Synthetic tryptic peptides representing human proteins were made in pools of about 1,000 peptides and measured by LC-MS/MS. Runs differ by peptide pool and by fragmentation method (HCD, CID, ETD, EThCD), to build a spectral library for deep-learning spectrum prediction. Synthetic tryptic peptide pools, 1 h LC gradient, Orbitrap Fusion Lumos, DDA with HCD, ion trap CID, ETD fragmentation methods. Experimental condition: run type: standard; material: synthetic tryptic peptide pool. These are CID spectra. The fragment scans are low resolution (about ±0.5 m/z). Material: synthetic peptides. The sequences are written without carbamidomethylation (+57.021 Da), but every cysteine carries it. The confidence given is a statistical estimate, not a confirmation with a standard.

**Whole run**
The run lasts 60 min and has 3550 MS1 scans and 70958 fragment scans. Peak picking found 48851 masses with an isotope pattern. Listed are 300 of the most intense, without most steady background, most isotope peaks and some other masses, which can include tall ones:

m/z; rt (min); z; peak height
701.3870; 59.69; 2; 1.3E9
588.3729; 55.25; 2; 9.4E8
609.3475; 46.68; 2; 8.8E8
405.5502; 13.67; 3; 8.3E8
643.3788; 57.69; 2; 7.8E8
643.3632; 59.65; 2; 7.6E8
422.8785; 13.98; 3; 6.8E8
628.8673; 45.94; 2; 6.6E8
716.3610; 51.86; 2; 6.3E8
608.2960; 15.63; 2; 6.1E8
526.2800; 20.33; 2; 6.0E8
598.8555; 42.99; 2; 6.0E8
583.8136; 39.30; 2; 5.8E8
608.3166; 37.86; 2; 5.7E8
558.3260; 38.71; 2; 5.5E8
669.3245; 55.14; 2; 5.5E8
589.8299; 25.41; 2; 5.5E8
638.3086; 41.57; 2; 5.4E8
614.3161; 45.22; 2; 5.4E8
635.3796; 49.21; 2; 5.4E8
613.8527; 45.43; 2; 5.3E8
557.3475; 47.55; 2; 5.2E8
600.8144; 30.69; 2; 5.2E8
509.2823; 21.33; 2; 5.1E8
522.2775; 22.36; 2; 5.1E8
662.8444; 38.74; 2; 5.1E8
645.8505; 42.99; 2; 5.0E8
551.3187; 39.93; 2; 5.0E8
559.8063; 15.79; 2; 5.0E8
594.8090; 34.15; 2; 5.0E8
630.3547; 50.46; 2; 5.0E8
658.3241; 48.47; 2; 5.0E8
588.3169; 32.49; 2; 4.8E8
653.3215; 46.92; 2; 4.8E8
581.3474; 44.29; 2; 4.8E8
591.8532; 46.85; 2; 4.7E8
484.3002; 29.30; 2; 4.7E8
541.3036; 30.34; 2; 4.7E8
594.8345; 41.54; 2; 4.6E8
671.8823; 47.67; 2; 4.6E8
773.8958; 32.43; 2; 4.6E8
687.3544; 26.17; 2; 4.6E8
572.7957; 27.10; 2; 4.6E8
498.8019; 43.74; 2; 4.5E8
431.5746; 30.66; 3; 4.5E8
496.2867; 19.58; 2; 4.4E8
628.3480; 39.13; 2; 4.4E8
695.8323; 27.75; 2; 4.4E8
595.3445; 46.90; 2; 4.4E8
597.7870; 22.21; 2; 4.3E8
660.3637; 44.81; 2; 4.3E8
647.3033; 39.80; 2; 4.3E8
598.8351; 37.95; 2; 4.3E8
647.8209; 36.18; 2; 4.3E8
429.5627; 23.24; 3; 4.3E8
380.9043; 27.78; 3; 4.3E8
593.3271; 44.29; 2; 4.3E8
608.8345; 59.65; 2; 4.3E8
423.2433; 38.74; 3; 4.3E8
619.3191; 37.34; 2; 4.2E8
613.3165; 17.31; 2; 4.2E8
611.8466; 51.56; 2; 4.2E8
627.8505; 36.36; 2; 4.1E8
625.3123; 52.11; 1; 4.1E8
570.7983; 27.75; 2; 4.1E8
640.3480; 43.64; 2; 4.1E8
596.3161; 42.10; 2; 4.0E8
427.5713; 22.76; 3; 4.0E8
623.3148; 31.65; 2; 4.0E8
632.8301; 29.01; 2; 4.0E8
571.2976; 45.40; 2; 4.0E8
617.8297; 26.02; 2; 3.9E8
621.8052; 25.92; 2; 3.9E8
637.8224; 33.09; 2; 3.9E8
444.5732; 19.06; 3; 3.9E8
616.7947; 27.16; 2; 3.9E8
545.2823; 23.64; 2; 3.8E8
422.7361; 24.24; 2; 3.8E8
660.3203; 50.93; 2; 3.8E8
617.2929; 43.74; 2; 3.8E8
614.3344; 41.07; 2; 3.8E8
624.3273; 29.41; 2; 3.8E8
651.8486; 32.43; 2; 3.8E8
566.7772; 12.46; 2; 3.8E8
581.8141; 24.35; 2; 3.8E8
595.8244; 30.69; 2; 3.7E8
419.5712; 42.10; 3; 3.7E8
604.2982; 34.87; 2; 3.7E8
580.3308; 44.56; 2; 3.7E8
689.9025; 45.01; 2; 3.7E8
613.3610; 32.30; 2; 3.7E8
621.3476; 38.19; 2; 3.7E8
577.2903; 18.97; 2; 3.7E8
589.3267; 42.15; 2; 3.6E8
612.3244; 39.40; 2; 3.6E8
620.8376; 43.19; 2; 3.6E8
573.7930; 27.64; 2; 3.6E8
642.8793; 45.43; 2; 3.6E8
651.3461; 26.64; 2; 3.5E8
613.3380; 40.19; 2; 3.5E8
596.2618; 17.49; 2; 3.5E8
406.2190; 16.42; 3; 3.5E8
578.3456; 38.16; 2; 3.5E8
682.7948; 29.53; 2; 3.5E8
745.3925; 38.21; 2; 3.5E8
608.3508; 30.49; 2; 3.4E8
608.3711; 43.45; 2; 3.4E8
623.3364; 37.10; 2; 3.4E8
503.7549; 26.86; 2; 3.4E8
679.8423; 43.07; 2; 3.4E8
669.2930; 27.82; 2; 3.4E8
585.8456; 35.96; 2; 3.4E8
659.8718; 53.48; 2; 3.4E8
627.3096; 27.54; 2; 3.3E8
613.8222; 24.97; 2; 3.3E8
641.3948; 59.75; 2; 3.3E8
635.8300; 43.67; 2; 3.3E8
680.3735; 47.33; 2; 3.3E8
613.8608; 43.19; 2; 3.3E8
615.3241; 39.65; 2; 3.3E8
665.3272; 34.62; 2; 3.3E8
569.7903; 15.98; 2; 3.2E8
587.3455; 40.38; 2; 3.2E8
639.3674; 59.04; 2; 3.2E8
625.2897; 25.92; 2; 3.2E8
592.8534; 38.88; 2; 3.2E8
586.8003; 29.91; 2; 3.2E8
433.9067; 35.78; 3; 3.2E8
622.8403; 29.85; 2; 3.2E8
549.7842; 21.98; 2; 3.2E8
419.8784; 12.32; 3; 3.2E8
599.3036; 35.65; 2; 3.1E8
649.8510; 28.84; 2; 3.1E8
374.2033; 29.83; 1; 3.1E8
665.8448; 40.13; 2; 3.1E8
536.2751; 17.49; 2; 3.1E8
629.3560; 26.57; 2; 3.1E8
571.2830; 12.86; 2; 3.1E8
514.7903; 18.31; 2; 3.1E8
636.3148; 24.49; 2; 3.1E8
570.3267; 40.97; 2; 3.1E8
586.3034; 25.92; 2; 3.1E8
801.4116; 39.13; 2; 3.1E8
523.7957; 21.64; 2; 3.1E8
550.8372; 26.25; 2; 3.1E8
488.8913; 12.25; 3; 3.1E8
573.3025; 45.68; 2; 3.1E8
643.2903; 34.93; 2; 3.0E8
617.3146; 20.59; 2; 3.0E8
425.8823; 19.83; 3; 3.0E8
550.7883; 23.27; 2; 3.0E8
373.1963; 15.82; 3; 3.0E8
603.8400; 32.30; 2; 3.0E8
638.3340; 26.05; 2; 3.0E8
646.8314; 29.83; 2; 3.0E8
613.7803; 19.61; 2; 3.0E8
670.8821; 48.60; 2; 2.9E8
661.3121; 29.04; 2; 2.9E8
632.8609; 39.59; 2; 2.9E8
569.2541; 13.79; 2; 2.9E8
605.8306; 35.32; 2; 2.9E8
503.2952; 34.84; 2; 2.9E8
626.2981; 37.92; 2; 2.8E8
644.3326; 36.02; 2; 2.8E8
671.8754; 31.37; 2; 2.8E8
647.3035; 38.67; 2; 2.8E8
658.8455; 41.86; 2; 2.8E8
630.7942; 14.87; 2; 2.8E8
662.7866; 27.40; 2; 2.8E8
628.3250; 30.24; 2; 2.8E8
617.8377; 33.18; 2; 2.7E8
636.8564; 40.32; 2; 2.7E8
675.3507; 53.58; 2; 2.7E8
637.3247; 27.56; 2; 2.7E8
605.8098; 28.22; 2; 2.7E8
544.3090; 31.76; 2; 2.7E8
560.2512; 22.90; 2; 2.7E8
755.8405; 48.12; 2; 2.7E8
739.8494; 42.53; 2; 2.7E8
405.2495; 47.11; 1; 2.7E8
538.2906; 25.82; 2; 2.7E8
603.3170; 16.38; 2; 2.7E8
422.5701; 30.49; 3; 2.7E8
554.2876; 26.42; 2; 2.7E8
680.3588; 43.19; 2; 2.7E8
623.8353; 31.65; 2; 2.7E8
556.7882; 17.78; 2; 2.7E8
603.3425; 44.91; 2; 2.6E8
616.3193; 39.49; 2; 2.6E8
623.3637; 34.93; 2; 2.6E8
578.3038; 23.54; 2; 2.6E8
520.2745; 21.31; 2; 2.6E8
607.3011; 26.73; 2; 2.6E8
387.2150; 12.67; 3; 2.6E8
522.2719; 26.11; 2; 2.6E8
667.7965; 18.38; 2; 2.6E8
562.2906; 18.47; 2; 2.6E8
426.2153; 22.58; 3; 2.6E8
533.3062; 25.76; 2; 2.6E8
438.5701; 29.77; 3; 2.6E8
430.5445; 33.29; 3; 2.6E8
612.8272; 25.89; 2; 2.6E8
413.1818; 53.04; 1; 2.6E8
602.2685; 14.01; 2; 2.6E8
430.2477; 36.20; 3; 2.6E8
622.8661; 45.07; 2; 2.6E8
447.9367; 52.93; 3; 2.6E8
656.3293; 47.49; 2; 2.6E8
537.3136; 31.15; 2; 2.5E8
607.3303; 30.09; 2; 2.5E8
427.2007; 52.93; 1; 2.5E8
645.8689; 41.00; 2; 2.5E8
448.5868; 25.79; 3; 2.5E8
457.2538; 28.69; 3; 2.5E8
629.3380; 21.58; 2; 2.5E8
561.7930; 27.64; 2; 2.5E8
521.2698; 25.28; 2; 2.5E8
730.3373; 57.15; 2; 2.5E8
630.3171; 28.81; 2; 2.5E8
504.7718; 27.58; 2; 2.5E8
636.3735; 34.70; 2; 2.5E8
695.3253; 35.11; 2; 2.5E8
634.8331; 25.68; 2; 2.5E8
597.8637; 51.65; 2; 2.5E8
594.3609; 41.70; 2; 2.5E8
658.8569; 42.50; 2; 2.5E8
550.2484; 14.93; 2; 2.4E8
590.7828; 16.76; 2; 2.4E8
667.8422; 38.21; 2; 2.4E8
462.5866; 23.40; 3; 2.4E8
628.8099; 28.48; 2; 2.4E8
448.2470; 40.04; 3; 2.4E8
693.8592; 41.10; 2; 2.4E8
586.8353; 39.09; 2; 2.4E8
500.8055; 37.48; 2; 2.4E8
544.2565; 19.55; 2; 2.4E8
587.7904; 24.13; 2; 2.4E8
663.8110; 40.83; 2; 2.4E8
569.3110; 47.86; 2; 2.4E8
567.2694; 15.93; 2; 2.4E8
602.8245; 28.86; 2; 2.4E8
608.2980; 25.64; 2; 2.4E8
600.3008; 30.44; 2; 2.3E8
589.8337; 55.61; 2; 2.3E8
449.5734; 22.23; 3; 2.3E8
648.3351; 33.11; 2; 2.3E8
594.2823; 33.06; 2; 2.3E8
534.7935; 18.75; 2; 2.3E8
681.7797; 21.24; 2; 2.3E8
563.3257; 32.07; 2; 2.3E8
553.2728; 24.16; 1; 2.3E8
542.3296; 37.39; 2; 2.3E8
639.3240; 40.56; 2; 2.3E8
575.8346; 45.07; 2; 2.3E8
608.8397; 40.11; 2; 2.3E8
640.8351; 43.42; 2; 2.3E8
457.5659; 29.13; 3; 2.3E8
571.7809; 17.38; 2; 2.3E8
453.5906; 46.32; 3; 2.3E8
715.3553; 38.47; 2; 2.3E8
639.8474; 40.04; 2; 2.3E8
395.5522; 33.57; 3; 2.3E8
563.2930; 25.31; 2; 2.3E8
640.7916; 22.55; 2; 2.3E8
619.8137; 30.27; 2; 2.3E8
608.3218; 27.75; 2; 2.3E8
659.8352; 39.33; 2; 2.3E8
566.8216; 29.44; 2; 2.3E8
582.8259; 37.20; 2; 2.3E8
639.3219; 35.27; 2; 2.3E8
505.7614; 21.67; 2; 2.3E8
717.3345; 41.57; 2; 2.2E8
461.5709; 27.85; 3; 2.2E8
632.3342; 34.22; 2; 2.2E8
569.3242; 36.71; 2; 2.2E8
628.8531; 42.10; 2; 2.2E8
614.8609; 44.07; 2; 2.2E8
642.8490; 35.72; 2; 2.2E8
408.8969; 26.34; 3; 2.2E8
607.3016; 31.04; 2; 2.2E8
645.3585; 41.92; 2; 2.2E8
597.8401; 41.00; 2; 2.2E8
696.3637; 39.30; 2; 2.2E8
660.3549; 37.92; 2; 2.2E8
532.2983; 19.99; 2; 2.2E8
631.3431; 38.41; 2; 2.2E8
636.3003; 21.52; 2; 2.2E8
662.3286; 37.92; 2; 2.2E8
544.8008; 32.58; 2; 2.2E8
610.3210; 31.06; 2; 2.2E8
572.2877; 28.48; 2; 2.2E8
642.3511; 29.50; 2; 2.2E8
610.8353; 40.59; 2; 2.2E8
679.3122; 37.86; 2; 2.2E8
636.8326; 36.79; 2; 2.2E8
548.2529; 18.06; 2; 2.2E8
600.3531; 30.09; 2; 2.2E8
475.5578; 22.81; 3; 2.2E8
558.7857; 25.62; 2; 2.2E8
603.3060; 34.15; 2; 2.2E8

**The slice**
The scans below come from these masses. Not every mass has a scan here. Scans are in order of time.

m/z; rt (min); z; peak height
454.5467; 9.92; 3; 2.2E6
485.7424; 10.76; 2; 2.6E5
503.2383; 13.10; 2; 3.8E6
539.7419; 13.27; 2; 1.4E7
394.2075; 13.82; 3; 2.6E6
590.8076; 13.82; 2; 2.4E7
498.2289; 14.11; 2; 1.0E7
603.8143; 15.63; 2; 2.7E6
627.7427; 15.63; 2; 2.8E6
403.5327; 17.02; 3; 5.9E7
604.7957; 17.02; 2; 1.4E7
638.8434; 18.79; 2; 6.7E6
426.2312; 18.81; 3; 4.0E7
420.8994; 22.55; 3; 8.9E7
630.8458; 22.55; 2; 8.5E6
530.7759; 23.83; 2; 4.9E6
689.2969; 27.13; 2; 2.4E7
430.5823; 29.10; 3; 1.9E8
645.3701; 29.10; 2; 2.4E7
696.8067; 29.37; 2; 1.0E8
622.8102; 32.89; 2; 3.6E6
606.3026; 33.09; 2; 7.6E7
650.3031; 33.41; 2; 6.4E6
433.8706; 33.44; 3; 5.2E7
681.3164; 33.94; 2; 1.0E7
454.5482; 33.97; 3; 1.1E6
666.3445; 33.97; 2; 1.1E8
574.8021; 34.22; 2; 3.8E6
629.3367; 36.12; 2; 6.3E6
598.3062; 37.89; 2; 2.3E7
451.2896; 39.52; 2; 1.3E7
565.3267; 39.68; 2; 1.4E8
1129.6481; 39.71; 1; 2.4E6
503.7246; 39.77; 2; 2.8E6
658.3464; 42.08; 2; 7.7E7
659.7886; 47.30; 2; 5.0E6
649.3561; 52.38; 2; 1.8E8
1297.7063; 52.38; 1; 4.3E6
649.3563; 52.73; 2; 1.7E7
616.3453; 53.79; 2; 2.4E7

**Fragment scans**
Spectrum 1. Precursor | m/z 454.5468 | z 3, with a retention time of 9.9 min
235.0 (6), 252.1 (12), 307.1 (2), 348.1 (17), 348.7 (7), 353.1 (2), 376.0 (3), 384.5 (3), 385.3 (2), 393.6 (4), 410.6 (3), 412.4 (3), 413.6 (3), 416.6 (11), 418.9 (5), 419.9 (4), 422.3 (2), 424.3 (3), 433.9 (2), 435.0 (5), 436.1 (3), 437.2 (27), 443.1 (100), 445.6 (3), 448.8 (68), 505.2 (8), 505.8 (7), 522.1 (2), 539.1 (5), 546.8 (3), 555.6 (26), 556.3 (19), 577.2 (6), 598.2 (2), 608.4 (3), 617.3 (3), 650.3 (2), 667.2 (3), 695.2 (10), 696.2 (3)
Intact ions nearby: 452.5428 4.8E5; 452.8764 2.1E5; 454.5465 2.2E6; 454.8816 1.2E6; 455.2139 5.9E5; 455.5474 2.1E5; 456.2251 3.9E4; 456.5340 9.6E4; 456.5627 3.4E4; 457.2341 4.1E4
Top hit: NHTGEKPYQCK
Confidence: almost certain
What each peak is:
mz,ion
307.1,y2
598.2,y4
695.2,y5
348.1,y5^2+
505.2,y8^2+
555.6,y9^2+
416.6,y10^3+
252.1,b2
353.1,b3
539.1,b5
667.2,b6
235.0,b2-NH3
448.8,precursor-H2O^3+
696.2,y5 13C

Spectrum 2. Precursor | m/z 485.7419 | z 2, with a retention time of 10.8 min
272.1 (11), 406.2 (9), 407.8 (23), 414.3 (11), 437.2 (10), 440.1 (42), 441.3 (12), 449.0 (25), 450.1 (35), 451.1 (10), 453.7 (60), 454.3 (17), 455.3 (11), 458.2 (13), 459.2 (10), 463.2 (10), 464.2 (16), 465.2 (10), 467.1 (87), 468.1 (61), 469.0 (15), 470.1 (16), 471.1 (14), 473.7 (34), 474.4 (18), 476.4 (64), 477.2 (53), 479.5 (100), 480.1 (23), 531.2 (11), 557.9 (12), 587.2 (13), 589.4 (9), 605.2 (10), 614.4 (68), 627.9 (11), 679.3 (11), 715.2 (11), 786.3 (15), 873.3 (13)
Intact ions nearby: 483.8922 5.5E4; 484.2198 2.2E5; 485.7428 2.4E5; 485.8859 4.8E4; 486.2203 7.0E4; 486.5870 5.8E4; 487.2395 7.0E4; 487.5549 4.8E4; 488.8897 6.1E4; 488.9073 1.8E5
Top hit: PSAQM(ox)PAPR
Confidence: almost certain
What each peak is:
mz,ion
272.1,y2
440.1,y4
587.2,y5
715.2,y6
786.3,y7
873.3,y8
437.2,y8^2+
531.2,b5
476.4,precursor-H2O^2+
441.3,y4 13C

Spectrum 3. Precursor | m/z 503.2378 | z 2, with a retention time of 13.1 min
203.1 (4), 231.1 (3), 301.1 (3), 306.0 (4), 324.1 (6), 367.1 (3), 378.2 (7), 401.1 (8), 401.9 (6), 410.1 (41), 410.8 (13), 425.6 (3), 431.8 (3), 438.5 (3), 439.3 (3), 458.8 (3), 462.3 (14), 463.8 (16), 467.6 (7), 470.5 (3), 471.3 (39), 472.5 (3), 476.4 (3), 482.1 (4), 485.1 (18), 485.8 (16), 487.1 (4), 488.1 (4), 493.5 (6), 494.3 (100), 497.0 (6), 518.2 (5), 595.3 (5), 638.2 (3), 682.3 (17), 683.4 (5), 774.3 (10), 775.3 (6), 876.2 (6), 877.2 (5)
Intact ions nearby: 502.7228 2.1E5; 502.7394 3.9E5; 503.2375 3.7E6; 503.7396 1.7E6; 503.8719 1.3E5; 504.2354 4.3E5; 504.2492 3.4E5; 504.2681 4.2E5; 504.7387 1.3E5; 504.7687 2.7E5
Top hit: ADHSLM(ox)TSK
Confidence: almost certain
What each peak is:
mz,ion
482.1,y4
595.3,y5
682.3,y6
410.1,y7^2+
324.1,b3
306.0,b3-H2O
494.3,precursor-H2O^2+
683.4,y6 13C

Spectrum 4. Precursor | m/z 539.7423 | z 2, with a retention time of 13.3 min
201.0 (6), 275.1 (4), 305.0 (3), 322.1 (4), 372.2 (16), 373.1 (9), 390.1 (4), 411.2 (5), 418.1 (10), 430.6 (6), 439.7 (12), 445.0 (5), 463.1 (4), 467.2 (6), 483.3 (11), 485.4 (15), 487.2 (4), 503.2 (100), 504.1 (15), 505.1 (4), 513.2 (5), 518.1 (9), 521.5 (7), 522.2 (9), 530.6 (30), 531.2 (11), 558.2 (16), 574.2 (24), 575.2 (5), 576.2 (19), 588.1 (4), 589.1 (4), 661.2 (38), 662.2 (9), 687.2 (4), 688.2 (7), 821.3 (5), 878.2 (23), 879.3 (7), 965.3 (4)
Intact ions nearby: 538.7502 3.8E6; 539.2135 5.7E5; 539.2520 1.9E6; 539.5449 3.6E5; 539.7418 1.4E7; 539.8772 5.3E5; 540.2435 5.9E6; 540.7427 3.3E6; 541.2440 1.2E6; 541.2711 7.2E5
Top hit: LSGCSAPACR
Confidence: almost certain
What each peak is:
mz,ion
503.2,y4
574.2,y5
661.2,y6
821.3,y7
411.2,y7^2+
878.2,y8
439.7,y8^2+
965.3,y9
483.3,y9^2+
201.0,b2
418.1,b4
576.2,b6
322.1,y6-H2O^2+
430.6,y8-H2O^2+
487.2,b5-H2O
558.2,b6-H2O
390.1,a4
530.6,precursor-H2O^2+
504.1,y4 13C
575.2,y5 13C
662.2,y6 13C
879.3,y8 13C

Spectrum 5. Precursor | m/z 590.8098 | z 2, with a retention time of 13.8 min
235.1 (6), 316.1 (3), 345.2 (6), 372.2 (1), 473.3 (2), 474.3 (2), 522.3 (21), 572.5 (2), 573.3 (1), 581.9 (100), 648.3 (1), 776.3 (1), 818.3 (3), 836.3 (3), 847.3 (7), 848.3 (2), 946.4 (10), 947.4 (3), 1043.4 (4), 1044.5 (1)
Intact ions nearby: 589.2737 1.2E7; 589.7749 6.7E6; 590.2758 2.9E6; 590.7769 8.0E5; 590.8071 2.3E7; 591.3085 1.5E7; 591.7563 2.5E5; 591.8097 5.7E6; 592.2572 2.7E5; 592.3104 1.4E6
Top hit: HPVAQSTDGIR
Confidence: almost certain
What each peak is:
mz,ion
345.2,y3
648.3,y6
776.3,y7
847.3,y8
946.4,y9
1043.4,y10
522.3,y10^2+
235.1,b2
836.3,b8
316.1,b3-H2O
818.3,b8-H2O
581.9,precursor-H2O^2+
848.3,y8 13C
947.4,y9 13C
1044.5,y10 13C

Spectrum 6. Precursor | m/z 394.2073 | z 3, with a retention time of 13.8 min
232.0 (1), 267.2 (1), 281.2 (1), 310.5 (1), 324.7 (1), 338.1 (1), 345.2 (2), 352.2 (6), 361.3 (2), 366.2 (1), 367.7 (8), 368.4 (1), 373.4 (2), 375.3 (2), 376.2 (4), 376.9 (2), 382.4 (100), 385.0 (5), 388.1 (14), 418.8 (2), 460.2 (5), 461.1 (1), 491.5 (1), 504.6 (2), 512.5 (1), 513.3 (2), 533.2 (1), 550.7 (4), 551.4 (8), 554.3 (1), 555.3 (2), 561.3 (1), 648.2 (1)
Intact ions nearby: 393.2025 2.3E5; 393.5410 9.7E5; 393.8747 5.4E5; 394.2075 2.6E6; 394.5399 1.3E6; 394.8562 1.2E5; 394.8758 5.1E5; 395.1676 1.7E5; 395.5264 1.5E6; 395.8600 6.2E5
Top hit: HPVAQSTDGIR
Confidence: highly likely
What each peak is:
mz,ion
460.2,y4
513.3,y10-H2O^2+
352.2,b7-H2O^2+
461.1,y4 13C

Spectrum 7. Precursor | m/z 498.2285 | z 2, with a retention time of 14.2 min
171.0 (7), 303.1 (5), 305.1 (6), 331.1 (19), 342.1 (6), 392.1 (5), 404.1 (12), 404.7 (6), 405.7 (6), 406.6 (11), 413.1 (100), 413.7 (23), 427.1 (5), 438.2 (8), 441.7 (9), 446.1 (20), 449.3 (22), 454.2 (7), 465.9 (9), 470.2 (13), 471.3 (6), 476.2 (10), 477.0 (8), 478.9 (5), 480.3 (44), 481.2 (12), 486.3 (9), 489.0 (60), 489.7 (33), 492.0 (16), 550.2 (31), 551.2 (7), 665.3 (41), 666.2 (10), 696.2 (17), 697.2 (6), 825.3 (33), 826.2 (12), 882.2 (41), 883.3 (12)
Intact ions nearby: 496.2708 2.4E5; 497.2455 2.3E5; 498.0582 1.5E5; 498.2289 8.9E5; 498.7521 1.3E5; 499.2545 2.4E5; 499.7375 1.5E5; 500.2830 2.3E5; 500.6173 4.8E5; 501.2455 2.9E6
Top hit: LGCDTGSTGK
Confidence: almost certain
What each peak is:
mz,ion
305.1,y3
392.1,y4
449.3,y5
550.2,y6
665.3,y7
825.3,y8
413.1,y8^2+
882.2,y9
441.7,y9^2+
171.0,b2
331.1,b3
446.1,b4
404.1,y8-H2O^2+
303.1,a3
489.0,precursor-H2O^2+
551.2,y6 13C
666.2,y7 13C
826.2,y8 13C
883.3,y9 13C

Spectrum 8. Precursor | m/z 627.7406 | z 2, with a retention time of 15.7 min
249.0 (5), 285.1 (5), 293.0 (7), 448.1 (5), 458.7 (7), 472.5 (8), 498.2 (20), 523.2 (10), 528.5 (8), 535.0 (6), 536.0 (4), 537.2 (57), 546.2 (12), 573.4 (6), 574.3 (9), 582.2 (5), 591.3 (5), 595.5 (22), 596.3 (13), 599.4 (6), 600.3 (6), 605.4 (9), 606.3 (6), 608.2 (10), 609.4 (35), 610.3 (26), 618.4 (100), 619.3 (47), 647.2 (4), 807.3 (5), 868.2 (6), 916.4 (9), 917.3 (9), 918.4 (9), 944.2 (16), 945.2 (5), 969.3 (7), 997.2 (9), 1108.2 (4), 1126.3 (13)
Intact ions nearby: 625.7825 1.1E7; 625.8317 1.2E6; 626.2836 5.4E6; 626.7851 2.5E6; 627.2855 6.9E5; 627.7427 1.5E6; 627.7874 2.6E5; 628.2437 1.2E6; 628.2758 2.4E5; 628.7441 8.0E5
Top hit: KEEMECHEY
Confidence: almost certain
What each peak is:
mz,ion
448.1,y3
608.2,y4
868.2,y6
997.2,y7
1126.3,y8
647.2,b5
807.3,b6
944.2,b7
472.5,b7^2+
537.2,b8^2+
293.0,y2-H2O
1108.2,y8-H2O
916.4,a7
618.4,precursor-H2O^2+
945.2,b7 13C

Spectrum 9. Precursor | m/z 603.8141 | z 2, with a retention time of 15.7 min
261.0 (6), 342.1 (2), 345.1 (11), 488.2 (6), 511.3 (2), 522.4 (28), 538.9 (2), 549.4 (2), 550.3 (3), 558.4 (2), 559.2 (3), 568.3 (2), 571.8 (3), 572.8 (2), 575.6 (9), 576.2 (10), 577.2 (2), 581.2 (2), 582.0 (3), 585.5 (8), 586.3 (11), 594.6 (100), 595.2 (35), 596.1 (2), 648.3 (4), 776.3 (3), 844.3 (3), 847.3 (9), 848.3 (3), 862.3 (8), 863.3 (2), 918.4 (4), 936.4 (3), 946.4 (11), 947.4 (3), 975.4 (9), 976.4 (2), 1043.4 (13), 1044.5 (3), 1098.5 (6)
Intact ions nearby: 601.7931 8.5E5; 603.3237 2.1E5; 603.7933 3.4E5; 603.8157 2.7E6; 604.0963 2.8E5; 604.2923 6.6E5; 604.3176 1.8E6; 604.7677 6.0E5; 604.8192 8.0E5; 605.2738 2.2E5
Relative to scan 5, this peptide measures about 26.01 Da heavier. The peaks in common include that scan's y3, y6, y7, y8, y9, y10 and y10^2+. Shifted by that mass: scan 5's b2 to 261.0, b8 to 862.3.
Top hit: (+26)-HPVAQSTDGIR
Confidence: highly likely
What each peak is:
mz,ion
345.1,y3
648.3,y6
776.3,y7
847.3,y8
946.4,y9
1043.4,y10
522.4,y10^2+
261.0,b2
559.2,b5
862.3,b8
342.1,b3-H2O
844.3,b8-H2O
594.6,precursor-H2O^2+
848.3,y8 13C
863.3,b8 13C
947.4,y9 13C
1044.5,y10 13C

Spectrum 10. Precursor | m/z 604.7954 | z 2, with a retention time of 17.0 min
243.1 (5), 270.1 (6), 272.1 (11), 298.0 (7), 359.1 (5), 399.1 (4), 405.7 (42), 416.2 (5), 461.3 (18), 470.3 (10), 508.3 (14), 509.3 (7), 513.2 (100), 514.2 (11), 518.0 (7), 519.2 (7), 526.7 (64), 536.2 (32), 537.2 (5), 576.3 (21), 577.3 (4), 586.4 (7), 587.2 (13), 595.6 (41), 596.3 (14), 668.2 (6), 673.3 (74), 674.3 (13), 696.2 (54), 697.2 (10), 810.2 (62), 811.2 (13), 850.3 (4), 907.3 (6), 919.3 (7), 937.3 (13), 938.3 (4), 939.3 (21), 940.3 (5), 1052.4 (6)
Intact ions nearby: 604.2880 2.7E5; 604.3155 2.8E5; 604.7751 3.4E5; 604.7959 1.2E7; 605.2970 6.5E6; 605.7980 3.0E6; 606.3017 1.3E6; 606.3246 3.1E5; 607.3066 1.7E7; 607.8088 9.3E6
Top hit: GVLEHCPGSPR
Confidence: almost certain
What each peak is:
mz,ion
272.1,y2
359.1,y3
416.2,y4
513.2,y5
673.3,y6
810.2,y7
405.7,y7^2+
939.3,y8
470.3,y8^2+
1052.4,y9
526.7,y9^2+
576.3,y10^2+
270.1,b3
536.2,b5
696.2,b6
850.3,b8
937.3,b9
461.3,y8-H2O^2+
519.2,b5-NH3
919.3,b9-H2O
508.3,a5
668.2,a6
595.6,precursor-H2O^2+
514.2,y5 13C
537.2,b5 13C
674.3,y6 13C
697.2,b6 13C
811.2,y7 13C
938.3,b9 13C
940.3,y8 13C

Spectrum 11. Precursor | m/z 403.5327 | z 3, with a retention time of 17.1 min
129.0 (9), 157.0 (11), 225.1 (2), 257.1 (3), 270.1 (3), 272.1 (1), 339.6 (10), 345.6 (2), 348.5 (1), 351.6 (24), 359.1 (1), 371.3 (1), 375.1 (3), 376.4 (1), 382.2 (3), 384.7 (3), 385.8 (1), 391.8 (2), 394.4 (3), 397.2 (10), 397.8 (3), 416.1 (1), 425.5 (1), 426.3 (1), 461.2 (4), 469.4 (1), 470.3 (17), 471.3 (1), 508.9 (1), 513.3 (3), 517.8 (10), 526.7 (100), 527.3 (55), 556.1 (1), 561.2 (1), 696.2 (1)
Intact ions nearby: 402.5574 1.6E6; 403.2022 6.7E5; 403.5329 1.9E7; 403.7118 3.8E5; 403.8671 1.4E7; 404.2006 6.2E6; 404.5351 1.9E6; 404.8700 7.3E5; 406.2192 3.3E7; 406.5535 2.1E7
The same neutral mass as scan 10, in a different charge state and at about the same time. Recurring here: scan 10's b3, y5, y8^2+ and y9^2+.
Top hit: GVLEHCPGSPR
Confidence: almost certain
What each peak is:
mz,ion
513.3,y5
257.1,y5^2+
470.3,y8^2+
526.7,y9^2+
351.6,y9^3+
384.7,y10^3+
157.0,b2
270.1,b3
461.2,y8-H2O^2+
339.6,b6-H2O^2+
129.0,a2
517.8,b10^2+ or y9-H2O^2+

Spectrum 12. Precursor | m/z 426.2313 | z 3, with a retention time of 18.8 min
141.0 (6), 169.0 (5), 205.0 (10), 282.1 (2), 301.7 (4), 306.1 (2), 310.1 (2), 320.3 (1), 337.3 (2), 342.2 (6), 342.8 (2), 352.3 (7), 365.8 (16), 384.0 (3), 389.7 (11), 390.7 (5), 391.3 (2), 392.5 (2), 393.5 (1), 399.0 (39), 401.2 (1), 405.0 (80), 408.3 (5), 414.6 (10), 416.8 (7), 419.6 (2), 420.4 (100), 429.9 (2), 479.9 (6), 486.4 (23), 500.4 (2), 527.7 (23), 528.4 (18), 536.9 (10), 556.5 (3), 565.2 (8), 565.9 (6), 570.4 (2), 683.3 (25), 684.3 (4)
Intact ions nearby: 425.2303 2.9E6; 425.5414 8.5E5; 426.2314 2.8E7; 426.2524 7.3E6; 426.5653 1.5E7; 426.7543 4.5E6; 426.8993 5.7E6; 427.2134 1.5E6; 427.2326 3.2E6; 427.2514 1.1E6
Top hit: M(ox)GTLQGAALRSR
Confidence: almost certain
What each peak is:
mz,ion
301.7,y5^2+
365.8,y7^2+
486.4,y9^2+
536.9,y10^2+
565.2,y11^2+
205.0,b2
527.7,y10-H2O^2+
556.5,y11-H2O^2+
420.4,precursor-H2O^3+

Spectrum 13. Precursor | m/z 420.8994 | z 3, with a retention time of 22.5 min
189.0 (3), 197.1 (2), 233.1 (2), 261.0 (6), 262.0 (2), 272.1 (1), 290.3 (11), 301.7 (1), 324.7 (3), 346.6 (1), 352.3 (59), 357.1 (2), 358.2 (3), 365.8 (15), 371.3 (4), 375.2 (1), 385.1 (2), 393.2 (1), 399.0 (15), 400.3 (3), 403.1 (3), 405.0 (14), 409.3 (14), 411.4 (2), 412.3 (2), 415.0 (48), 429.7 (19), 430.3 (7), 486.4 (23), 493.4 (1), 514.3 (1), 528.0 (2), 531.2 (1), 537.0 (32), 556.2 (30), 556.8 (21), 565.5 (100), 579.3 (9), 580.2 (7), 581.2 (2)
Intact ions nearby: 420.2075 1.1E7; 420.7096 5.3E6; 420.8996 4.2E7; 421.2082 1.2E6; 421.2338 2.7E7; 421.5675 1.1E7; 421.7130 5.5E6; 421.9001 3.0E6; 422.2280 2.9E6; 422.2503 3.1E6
Relative to scan 12, this peptide measures about 16.00 Da lighter. Recurring here: scan 12's y9^2+, y10^2+ and y11^2+. Moved by the same mass: scan 12's b2 to 189.0.
Top hit: MGTLQGAALRSR
Confidence: almost certain
What each peak is:
mz,ion
429.7,y8^2+
486.4,y9^2+
537.0,y10^2+
565.5,y11^2+
189.0,b2
290.3,b3
403.1,b4
385.1,b4-H2O
365.8,y7^2+ or b8^2+
415.0,precursor-H2O^3+

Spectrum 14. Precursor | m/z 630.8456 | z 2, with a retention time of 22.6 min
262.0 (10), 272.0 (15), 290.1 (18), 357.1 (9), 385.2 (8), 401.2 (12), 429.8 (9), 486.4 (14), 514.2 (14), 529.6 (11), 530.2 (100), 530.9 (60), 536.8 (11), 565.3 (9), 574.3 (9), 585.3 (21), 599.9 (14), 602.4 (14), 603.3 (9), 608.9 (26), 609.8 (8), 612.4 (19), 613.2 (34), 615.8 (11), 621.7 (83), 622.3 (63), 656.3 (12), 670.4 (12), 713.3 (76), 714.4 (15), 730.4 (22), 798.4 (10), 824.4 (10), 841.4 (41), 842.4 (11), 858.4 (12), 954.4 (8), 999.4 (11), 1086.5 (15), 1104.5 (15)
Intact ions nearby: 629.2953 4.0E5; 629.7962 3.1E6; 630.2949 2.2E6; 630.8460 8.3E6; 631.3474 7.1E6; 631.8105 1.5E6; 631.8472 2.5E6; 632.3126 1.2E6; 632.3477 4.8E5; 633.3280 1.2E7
The same neutral mass as scan 13, in a different charge state and at about the same time. Shared peaks include that scan's b3, y8^2+, y9^2+, y10^2+ and y11^2+.
Top hit: MGTLQGAALRSR
Confidence: almost certain
What each peak is:
mz,ion
602.4,y5
858.4,y8
429.8,y8^2+
486.4,y9^2+
536.8,y10^2+
565.3,y11^2+
290.1,b3
999.4,b10
1086.5,b11
401.2,y3-NH3
585.3,y5-NH3
656.3,y6-NH3
841.4,y8-NH3
954.4,y9-NH3
272.0,b3-H2O
385.2,b4-H2O
262.0,y2 or a3
514.2,b5-NH3 or y4-NH3
530.9,b5 or y4
713.3,b8-NH3 or y7-NH3
730.4,y7 or b8
621.7,precursor-H2O^2+
842.4,y8-NH3 13C

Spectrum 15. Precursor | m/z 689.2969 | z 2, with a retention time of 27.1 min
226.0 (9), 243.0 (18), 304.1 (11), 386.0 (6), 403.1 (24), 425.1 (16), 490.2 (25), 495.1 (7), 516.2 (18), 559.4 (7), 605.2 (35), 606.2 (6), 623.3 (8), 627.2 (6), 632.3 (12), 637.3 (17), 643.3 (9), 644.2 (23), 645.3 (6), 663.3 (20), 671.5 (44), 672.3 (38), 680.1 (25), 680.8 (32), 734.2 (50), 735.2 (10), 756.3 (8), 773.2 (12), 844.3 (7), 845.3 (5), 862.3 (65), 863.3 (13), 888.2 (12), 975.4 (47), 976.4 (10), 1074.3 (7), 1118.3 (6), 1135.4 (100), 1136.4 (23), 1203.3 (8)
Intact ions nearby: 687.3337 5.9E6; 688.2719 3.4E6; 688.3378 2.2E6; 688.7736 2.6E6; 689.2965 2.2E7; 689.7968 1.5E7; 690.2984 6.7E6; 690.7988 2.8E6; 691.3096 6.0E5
Top hit: NQCLQEDWER
Confidence: almost certain
What each peak is:
mz,ion
304.1,y2
490.2,y3
605.2,y4
734.2,y5
862.3,y6
975.4,y7
1135.4,y8
632.3,y9^2+
243.0,b2
403.1,b3
516.2,b4
644.2,b5
773.2,b6
888.2,b7
1074.3,b8
1203.3,b9
844.3,y6-H2O
1118.3,y8-NH3
623.3,y9-H2O^2+
226.0,b2-NH3
386.0,b3-NH3
627.2,b5-NH3
756.3,b6-NH3
680.1,precursor-H2O^2+
606.2,y4 13C
645.3,b5 13C
735.2,y5 13C
863.3,y6 13C
976.4,y7 13C
1136.4,y8 13C

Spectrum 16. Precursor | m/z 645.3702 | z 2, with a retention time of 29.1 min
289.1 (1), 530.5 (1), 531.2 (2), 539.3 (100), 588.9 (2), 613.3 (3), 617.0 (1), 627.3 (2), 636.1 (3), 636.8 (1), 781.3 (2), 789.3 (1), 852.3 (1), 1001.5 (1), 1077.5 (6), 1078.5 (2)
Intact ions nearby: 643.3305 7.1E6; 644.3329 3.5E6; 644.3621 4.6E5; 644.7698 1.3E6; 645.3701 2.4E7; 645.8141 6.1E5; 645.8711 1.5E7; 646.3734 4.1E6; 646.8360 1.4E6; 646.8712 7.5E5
Top hit: IVPGAAHILENR
Confidence: almost certain
What each peak is:
mz,ion
289.1,y2
531.2,y4
1077.5,y10
539.3,y10^2+
1001.5,b10
627.3,y5-NH3
636.1,precursor-H2O^2+
1078.5,y10 13C

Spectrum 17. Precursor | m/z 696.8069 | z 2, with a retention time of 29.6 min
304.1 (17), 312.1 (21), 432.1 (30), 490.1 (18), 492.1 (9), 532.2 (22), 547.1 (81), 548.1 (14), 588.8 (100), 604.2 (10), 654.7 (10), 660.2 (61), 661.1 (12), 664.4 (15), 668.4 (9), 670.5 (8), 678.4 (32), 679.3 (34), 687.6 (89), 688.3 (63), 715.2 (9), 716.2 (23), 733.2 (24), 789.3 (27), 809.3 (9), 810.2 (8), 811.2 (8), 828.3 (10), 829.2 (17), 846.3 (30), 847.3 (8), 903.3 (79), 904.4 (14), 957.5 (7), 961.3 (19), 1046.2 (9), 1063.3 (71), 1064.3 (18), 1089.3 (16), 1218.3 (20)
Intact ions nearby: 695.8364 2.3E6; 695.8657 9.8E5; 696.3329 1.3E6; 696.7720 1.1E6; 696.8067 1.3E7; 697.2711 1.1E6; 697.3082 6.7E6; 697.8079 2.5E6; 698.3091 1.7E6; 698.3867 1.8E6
Top hit: DTLCNELDQER
Confidence: almost certain
What each peak is:
mz,ion
304.1,y2
432.1,y3
547.1,y4
660.2,y5
789.3,y6
903.3,y7
1063.3,y8
532.2,y8^2+
588.8,y9^2+
490.1,b4
604.2,b5
733.2,b6
846.3,b7
961.3,b8
1089.3,b9
1218.3,b10
1046.2,y8-NH3
312.1,b3-H2O
715.2,b6-H2O
716.2,b6-NH3
828.3,b7-H2O
829.2,b7-NH3
687.6,precursor-H2O^2+
548.1,y4 13C
661.1,y5 13C
847.3,b7 13C
904.4,y7 13C
1064.3,y8 13C

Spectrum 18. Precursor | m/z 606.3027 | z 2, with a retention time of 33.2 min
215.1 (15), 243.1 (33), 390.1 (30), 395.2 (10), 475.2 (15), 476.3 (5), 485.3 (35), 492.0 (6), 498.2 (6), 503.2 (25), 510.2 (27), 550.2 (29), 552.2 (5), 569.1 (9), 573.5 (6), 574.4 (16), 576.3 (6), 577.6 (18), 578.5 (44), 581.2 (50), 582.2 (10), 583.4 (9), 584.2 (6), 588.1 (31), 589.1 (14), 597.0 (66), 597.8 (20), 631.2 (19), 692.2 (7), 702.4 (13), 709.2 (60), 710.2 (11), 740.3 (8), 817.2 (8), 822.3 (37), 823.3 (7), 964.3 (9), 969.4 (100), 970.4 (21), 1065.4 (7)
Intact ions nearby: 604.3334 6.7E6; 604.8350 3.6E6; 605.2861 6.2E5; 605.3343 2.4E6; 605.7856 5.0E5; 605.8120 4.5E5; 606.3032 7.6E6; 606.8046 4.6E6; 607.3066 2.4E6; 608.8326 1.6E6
Top hit: IEFLQADM(ox)TK
Confidence: almost certain
What each peak is:
mz,ion
395.2,y3
510.2,y4
581.2,y5
709.2,y6
822.3,y7
969.4,y8
550.2,y9^2+
243.1,b2
390.1,b3
503.2,b4
631.2,b5
702.4,b6
817.2,b7
964.3,b8
1065.4,b9
692.2,y6-NH3
215.1,a2
475.2,a4
485.3,y8^2+ or b4-H2O
597.0,precursor-H2O^2+
582.2,y5 13C
710.2,y6 13C
823.3,y7 13C
970.4,y8 13C

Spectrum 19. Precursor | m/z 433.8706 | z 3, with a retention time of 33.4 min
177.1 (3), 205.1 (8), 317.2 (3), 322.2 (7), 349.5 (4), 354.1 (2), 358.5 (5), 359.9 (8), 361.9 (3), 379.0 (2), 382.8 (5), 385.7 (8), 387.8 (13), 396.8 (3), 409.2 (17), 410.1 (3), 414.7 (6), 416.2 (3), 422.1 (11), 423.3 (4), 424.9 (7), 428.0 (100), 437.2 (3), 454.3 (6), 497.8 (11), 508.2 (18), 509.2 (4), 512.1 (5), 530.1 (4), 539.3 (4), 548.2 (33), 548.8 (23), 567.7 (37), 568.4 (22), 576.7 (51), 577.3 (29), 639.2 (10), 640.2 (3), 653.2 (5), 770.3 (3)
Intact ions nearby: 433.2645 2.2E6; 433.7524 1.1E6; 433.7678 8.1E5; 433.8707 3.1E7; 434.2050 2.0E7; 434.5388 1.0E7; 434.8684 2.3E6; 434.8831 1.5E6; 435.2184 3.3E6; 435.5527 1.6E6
Top hit: FGTSHMMVSFR
Confidence: almost certain
What each peak is:
mz,ion
322.2,y2
409.2,y3
508.2,y4
639.2,y5
770.3,y6
385.7,y6^2+
454.3,y7^2+
497.8,y8^2+
548.2,y9^2+
576.7,y10^2+
205.1,b2
530.1,b5
396.8,b7^2+
567.7,y10-H2O^2+
512.1,b5-H2O
387.8,b7-H2O^2+
177.1,a2
428.0,precursor-H2O^3+
410.1,y3 13C
509.2,y4 13C
640.2,y5 13C

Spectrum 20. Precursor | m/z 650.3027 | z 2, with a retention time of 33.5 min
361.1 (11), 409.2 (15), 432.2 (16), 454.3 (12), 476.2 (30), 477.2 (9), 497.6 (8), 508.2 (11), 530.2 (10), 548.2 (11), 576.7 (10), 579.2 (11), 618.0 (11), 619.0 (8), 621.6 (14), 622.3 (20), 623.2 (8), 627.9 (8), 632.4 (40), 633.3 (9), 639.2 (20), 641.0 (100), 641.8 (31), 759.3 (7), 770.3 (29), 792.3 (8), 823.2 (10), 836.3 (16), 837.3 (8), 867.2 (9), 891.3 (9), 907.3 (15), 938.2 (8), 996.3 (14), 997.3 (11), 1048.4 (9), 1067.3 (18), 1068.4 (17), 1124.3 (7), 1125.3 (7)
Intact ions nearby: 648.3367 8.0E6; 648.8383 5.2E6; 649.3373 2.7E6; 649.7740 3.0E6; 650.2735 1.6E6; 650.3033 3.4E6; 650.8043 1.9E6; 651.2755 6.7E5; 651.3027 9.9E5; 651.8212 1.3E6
The same neutral mass as scan 19, at another charge and at about the same time. The peaks in common include that scan's y3, y4, y5, y6, y7^2+, y8^2+, y9^2+ and y10^2+.
Top hit: FGTSHMMVSFR
Confidence: almost certain
What each peak is:
mz,ion
409.2,y3
508.2,y4
639.2,y5
770.3,y6
907.3,y7
454.3,y7^2+
497.6,y8^2+
548.2,y9^2+
576.7,y10^2+
530.2,b5
792.3,b7
891.3,b8
641.0,precursor-H2O^2+

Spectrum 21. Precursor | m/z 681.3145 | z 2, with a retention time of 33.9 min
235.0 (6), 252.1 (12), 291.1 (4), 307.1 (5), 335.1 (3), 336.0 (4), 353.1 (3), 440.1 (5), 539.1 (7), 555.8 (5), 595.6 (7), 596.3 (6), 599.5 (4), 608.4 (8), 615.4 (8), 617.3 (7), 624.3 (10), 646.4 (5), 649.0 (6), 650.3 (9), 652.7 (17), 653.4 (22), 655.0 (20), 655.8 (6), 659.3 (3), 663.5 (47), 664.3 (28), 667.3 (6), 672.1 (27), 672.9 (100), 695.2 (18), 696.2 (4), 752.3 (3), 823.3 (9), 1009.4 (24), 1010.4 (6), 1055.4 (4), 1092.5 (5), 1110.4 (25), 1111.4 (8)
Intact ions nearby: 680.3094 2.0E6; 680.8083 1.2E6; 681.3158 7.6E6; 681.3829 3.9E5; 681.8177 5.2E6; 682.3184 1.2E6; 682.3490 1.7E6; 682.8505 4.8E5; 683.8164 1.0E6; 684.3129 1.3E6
Same neutral mass as scan 1, in a different charge state, but 24 min later. Shared peaks include scan 1's b2, b3, b5, b6, y2, y5 and y9^2+.
Top hit: NHTGEKPYQCK
Confidence: almost certain
What each peak is:
mz,ion
307.1,y2
695.2,y5
823.3,y6
1009.4,y8
1110.4,y9
555.8,y9^2+
624.3,y10^2+
252.1,b2
353.1,b3
539.1,b5
667.3,b6
1055.4,b9
608.4,b10^2+
1092.5,y9-H2O
235.0,b2-NH3
335.1,b3-H2O
336.0,b3-NH3
650.3,b6-NH3
672.1,precursor-H2O^2+
696.2,y5 13C
1010.4,y8 13C
1111.4,y9 13C

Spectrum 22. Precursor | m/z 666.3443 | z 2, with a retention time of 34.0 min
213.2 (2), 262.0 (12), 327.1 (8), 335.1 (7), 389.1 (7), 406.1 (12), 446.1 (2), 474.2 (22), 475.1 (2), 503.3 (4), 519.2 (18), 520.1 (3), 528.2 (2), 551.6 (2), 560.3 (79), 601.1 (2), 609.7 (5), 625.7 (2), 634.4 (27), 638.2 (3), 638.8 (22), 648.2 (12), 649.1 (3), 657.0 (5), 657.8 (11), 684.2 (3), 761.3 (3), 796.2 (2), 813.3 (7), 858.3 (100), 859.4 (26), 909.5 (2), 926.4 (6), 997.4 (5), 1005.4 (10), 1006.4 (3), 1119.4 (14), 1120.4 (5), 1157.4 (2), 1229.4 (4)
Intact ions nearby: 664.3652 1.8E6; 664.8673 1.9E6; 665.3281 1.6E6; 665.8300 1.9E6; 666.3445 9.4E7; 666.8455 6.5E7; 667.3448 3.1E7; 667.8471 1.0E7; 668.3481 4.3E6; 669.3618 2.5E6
Top hit: LVNM(ox)PLELACR
Confidence: almost certain
What each peak is:
mz,ion
335.1,y2
406.1,y3
519.2,y4
648.2,y5
761.3,y6
858.3,y7
1005.4,y8
503.3,y8^2+
1119.4,y9
560.3,y9^2+
609.7,y10^2+
213.2,b2
327.1,b3
474.2,b4
684.2,b6
813.3,b7
926.4,b8
997.4,b9
1157.4,b10
389.1,y3-NH3
796.2,b7-NH3
909.5,b8-NH3
446.1,a4
475.1,b4 13C
520.1,y4 13C
649.1,y5 13C
859.4,y7 13C
1006.4,y8 13C
1120.4,y9 13C

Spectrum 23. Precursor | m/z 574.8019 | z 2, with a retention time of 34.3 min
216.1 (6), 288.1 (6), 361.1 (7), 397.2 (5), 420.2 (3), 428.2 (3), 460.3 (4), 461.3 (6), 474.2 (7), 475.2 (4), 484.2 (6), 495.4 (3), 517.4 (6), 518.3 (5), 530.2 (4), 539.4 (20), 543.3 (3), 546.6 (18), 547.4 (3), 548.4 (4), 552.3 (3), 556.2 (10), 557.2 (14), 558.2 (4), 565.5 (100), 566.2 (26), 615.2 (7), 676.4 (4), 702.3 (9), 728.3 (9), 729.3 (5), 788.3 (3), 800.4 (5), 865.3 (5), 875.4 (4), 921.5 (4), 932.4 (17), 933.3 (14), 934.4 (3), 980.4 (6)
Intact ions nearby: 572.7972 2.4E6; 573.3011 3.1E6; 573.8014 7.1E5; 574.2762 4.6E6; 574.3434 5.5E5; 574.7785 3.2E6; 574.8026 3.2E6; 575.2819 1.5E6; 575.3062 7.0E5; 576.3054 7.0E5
Top hit: APDYEVLSVR
Confidence: almost certain
What each peak is:
mz,ion
361.1,y3
474.2,y4
702.3,y6
865.3,y7
980.4,y8
539.4,y9^2+
788.3,b7
875.4,b8
556.2,y5-NH3
565.5,precursor-H2O^2+

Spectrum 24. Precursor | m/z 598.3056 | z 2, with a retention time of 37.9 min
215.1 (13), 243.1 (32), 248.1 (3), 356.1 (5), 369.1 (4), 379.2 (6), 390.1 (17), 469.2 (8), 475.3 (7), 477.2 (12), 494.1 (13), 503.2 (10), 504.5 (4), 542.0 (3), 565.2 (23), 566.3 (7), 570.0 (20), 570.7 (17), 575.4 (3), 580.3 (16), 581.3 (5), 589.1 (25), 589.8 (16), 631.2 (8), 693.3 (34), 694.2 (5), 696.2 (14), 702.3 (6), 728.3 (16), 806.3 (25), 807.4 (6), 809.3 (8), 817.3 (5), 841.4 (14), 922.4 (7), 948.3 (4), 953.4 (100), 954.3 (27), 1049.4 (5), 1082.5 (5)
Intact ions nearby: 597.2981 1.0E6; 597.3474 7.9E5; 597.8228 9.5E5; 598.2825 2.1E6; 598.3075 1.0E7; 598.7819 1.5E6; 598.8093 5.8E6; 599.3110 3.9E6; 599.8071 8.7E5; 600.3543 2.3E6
Compared with scan 18, the neutral mass is about 15.99 Da lighter. The peaks in common include scan 18's b2, b3, b4, b5, b6 and b7. Shifted by that mass: that scan's b8 to 948.3, b9 to 1049.4, y3 to 379.2, y4 to 494.1, y5 to 565.2.
Top hit: IEFLQADMTK
Confidence: almost certain
What each peak is:
mz,ion
248.1,y2
379.2,y3
494.1,y4
565.2,y5
693.3,y6
806.3,y7
953.4,y8
1082.5,y9
542.0,y9^2+
243.1,b2
390.1,b3
503.2,b4
631.2,b5
702.3,b6
817.3,b7
948.3,b8
1049.4,b9
215.1,a2
475.3,a4
477.2,y8^2+ or y4-NH3
589.1,precursor-H2O^2+
566.3,y5 13C
694.2,y6 13C
807.4,y7 13C
954.3,y8 13C

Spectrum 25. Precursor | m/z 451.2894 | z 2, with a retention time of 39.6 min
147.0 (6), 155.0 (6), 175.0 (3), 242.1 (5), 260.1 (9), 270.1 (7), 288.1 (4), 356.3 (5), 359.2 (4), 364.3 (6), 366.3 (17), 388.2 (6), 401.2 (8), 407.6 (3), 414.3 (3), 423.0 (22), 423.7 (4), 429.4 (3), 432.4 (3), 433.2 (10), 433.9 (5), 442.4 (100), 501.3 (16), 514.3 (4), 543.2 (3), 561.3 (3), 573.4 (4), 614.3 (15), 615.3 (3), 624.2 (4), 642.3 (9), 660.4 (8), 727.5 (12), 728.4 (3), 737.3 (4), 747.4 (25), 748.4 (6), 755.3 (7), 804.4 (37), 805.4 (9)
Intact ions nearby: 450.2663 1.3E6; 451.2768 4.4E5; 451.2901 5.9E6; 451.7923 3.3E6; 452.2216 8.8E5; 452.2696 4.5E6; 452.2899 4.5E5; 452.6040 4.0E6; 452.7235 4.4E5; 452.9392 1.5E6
Top hit: SSLLIQLK
Confidence: almost certain
What each peak is:
mz,ion
388.2,y3
501.3,y4
614.3,y5
727.5,y6
364.3,y6^2+
175.0,b2
288.1,b3
401.2,b4
514.3,b5
642.3,b6
755.3,b7
242.1,y2-H2O
270.1,b3-H2O
624.2,b6-H2O
737.3,b7-H2O
260.1,y2 or a3
442.4,precursor-H2O^2+
615.3,y5 13C
728.4,y6 13C

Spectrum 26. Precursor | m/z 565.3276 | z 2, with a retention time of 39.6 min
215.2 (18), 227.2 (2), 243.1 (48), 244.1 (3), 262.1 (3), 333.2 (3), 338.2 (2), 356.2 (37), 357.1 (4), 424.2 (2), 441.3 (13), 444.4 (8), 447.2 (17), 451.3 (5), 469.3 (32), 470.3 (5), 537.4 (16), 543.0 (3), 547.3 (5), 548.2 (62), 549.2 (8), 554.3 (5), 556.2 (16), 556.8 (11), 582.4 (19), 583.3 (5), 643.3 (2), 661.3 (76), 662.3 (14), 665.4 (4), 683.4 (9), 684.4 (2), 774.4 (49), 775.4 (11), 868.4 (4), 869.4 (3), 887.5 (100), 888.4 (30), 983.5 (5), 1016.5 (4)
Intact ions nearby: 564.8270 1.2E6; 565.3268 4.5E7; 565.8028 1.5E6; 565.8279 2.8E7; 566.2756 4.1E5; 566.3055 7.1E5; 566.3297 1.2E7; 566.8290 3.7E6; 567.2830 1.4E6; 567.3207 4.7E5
Top hit: LELLLTNADK
Confidence: almost certain
What each peak is:
mz,ion
262.1,y2
333.2,y3
447.2,y4
548.2,y5
661.3,y6
774.4,y7
887.5,y8
444.4,y8^2+
1016.5,y9
243.1,b2
356.2,b3
469.3,b4
582.4,b5
683.4,b6
868.4,b8
983.5,b9
643.3,y6-H2O
338.2,b3-H2O
451.3,b4-H2O
665.4,b6-H2O
215.2,a2
441.3,a4
554.3,a5
556.2,precursor-H2O^2+
357.1,b3 13C
470.3,b4 13C
549.2,y5 13C
583.3,b5 13C
662.3,y6 13C
684.4,b6 13C
775.4,y7 13C
888.4,y8 13C

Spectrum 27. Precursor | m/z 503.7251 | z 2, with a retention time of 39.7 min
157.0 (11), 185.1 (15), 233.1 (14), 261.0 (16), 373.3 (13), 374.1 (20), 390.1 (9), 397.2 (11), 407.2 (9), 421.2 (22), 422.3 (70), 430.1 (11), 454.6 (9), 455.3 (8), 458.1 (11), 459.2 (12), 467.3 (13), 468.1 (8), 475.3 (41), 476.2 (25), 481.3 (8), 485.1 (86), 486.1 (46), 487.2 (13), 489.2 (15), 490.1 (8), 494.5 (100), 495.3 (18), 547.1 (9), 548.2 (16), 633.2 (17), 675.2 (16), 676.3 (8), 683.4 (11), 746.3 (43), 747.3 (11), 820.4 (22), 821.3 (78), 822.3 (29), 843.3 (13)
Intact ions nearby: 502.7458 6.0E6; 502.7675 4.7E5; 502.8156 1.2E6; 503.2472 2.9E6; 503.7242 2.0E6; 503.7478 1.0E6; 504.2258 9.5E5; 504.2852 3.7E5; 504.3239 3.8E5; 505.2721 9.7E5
Top hit: YPAWDAHF
Confidence: almost certain
What each peak is:
mz,ion
374.1,y3
489.2,y4
675.2,y5
746.3,y6
843.3,y7
422.3,y7^2+
261.0,b2
633.2,b5
421.2,b7^2+
233.1,a2
494.5,precursor-H2O^2+
676.3,y5 13C
747.3,y6 13C

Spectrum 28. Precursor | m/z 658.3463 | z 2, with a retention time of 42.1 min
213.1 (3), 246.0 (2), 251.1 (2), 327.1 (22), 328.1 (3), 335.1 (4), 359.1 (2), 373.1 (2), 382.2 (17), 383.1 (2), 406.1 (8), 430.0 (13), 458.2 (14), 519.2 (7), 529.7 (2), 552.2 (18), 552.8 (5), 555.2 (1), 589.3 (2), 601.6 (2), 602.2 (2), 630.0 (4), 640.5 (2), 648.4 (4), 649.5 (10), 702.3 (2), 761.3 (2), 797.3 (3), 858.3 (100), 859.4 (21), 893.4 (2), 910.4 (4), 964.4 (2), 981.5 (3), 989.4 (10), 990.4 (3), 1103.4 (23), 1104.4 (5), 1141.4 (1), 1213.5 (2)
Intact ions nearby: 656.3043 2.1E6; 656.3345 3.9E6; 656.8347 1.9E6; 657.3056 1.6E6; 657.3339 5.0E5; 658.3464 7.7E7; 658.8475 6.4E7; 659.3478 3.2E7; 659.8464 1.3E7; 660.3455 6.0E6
Compared with scan 22, the neutral mass is about 16.00 Da lighter. Shared peaks include scan 22's b2, b3, y2, y3, y4, y5, y6 and y7. Shifted by that mass: scan 22's b4 to 458.2, b7 to 797.3, b8 to 910.4, b9 to 981.5, b10 to 1141.4.
Top hit: LVNMPLELACR
Confidence: almost certain
What each peak is:
mz,ion
335.1,y2
406.1,y3
519.2,y4
648.4,y5
761.3,y6
858.3,y7
430.0,y7^2+
989.4,y8
1103.4,y9
552.2,y9^2+
213.1,b2
327.1,b3
458.2,b4
555.2,b5
797.3,b7
910.4,b8
981.5,b9
1141.4,b10
893.4,b8-NH3
964.4,b9-NH3
649.5,precursor-H2O^2+
859.4,y7 13C
990.4,y8 13C
1104.4,y9 13C

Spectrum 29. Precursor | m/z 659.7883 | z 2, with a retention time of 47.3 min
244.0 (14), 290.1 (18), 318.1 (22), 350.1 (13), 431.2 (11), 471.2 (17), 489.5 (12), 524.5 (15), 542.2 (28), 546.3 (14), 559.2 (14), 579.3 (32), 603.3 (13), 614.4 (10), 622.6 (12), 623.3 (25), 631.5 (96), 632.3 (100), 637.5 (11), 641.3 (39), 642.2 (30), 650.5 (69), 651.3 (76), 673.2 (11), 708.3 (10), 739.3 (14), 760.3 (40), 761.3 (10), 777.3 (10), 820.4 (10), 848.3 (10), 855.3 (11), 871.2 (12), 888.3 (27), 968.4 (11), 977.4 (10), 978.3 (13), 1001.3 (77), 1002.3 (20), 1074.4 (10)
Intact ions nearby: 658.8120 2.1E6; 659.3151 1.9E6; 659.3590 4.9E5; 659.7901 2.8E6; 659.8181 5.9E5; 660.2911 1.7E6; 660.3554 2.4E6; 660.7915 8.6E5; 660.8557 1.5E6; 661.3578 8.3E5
Top hit: WMLQSMAEWH
Confidence: almost certain
What each peak is:
mz,ion
471.2,y3
673.2,y5
760.3,y6
888.3,y7
1001.3,y8
318.1,b2
431.2,b3
559.2,b4
777.3,b6
848.3,b7
977.4,b8
290.1,a2
820.4,a7
542.2,y4 or b4-NH3
650.5,precursor-H2O^2+
761.3,y6 13C
1002.3,y8 13C

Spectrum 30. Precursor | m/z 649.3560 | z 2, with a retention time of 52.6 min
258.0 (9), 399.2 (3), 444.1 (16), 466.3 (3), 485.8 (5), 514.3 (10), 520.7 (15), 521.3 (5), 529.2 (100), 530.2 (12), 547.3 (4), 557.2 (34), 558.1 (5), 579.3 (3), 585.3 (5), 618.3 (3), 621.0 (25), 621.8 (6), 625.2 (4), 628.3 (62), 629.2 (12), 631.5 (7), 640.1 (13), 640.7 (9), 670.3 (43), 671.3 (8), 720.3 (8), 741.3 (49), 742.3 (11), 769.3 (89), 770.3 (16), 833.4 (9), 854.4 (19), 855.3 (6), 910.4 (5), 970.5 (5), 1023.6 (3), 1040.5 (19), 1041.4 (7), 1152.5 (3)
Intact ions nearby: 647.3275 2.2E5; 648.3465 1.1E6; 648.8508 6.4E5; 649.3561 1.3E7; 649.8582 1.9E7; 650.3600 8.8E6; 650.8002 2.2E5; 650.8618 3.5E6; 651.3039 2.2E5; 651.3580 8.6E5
Top hit: AWWILVPAADR
Confidence: almost certain
What each peak is:
mz,ion
529.2,y5
628.3,y6
741.3,y7
854.4,y8
1040.5,y9
520.7,y9^2+
258.0,b2
444.1,b3
557.2,b4
670.3,b5
769.3,b6
1023.6,y9-NH3
640.1,precursor-H2O^2+
530.2,y5 13C
558.1,b4 13C
629.2,y6 13C
671.3,b5 13C
742.3,y7 13C
770.3,b6 13C
855.3,y8 13C
1041.4,y9 13C

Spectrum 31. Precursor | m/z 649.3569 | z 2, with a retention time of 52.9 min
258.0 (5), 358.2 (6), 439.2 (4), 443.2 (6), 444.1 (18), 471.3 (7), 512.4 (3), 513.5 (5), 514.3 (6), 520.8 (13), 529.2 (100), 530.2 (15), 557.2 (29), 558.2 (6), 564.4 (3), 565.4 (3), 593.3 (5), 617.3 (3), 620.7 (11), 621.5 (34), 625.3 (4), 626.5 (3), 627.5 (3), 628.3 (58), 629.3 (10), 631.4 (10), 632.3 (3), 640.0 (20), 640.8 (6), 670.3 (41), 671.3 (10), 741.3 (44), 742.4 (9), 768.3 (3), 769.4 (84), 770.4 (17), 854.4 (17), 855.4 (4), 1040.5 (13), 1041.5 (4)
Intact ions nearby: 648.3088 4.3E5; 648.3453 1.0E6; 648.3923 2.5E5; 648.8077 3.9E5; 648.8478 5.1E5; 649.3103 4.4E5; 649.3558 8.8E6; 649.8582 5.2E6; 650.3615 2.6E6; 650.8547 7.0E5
Same precursor as scan 30 and at about the same time. Recurring here: that scan's b5, b6, y5, y6, y7, y8, y9 and y9^2+.
Top hit: AWWILVPAADR
Confidence: almost certain
What each peak is:
mz,ion
529.2,y5
628.3,y6
741.3,y7
854.4,y8
1040.5,y9
520.8,y9^2+
258.0,b2
444.1,b3
557.2,b4
670.3,b5
769.4,b6
530.2,y5 13C
558.2,b4 13C
629.3,y6 13C
671.3,b5 13C
742.4,y7 13C
770.4,b6 13C
855.4,y8 13C
1041.5,y9 13C

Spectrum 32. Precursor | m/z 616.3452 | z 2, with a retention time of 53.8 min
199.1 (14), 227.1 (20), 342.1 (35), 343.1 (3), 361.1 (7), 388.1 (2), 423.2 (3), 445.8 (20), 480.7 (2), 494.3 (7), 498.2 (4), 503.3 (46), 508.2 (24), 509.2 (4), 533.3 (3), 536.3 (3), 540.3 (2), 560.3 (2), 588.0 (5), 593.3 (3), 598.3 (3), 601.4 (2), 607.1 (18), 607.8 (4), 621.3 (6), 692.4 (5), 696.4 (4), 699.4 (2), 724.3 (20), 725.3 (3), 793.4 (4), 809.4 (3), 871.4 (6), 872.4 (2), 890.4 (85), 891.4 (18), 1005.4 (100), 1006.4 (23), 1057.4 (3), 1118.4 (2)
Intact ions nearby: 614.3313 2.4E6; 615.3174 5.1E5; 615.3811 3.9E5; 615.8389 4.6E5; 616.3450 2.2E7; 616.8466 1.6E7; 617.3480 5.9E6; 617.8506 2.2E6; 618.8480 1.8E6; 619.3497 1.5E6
Top hit: LLDPTAIFWR
Confidence: almost certain
What each peak is:
mz,ion
361.1,y2
508.2,y3
621.3,y4
692.4,y5
793.4,y6
890.4,y7
445.8,y7^2+
1005.4,y8
503.3,y8^2+
1118.4,y9
227.1,b2
342.1,b3
540.3,b5
724.3,b7
871.4,b8
1057.4,b9
388.1,y6-H2O^2+
593.3,b6-H2O
199.1,a2
696.4,a7
607.1,precursor-H2O^2+
509.2,y3 13C
725.3,b7 13C
891.4,y7 13C
1006.4,y8 13C

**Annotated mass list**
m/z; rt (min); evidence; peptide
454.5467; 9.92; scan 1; NHTGEKPYQCK
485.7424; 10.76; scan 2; PSAQM(ox)PAPR
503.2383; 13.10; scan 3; ADHSLM(ox)TSK
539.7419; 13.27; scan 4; LSGCSAPACR
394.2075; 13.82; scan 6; HPVAQSTDGIR
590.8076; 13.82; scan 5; HPVAQSTDGIR
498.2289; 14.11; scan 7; LGCDTGSTGK
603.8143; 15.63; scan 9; (+26)-HPVAQSTDGIR
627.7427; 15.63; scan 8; KEEMECHEY
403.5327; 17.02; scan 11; GVLEHCPGSPR
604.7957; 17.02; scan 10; GVLEHCPGSPR
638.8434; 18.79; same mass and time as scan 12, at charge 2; M(ox)GTLQGAALRSR
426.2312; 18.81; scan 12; M(ox)GTLQGAALRSR
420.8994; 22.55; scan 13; MGTLQGAALRSR
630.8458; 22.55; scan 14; MGTLQGAALRSR
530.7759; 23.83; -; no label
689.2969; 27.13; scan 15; NQCLQEDWER
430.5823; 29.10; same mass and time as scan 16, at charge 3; IVPGAAHILENR
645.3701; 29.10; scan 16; IVPGAAHILENR
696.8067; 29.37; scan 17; DTLCNELDQER
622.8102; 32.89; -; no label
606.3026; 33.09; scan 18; IEFLQADM(ox)TK
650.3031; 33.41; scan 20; FGTSHMMVSFR
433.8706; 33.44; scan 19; FGTSHMMVSFR
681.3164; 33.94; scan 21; NHTGEKPYQCK
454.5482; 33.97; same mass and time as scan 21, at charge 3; NHTGEKPYQCK
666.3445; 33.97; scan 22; LVNM(ox)PLELACR
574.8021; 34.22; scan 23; APDYEVLSVR
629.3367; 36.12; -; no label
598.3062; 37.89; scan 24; IEFLQADMTK
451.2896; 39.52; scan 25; SSLLIQLK
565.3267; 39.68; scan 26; LELLLTNADK
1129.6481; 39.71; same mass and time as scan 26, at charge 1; LELLLTNADK
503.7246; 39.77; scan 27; YPAWDAHF
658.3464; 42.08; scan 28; LVNMPLELACR
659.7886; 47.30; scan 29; WMLQSMAEWH
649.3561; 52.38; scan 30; AWWILVPAADR
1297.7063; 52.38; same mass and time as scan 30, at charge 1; AWWILVPAADR
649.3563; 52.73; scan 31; AWWILVPAADR
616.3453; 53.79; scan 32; LLDPTAIFWR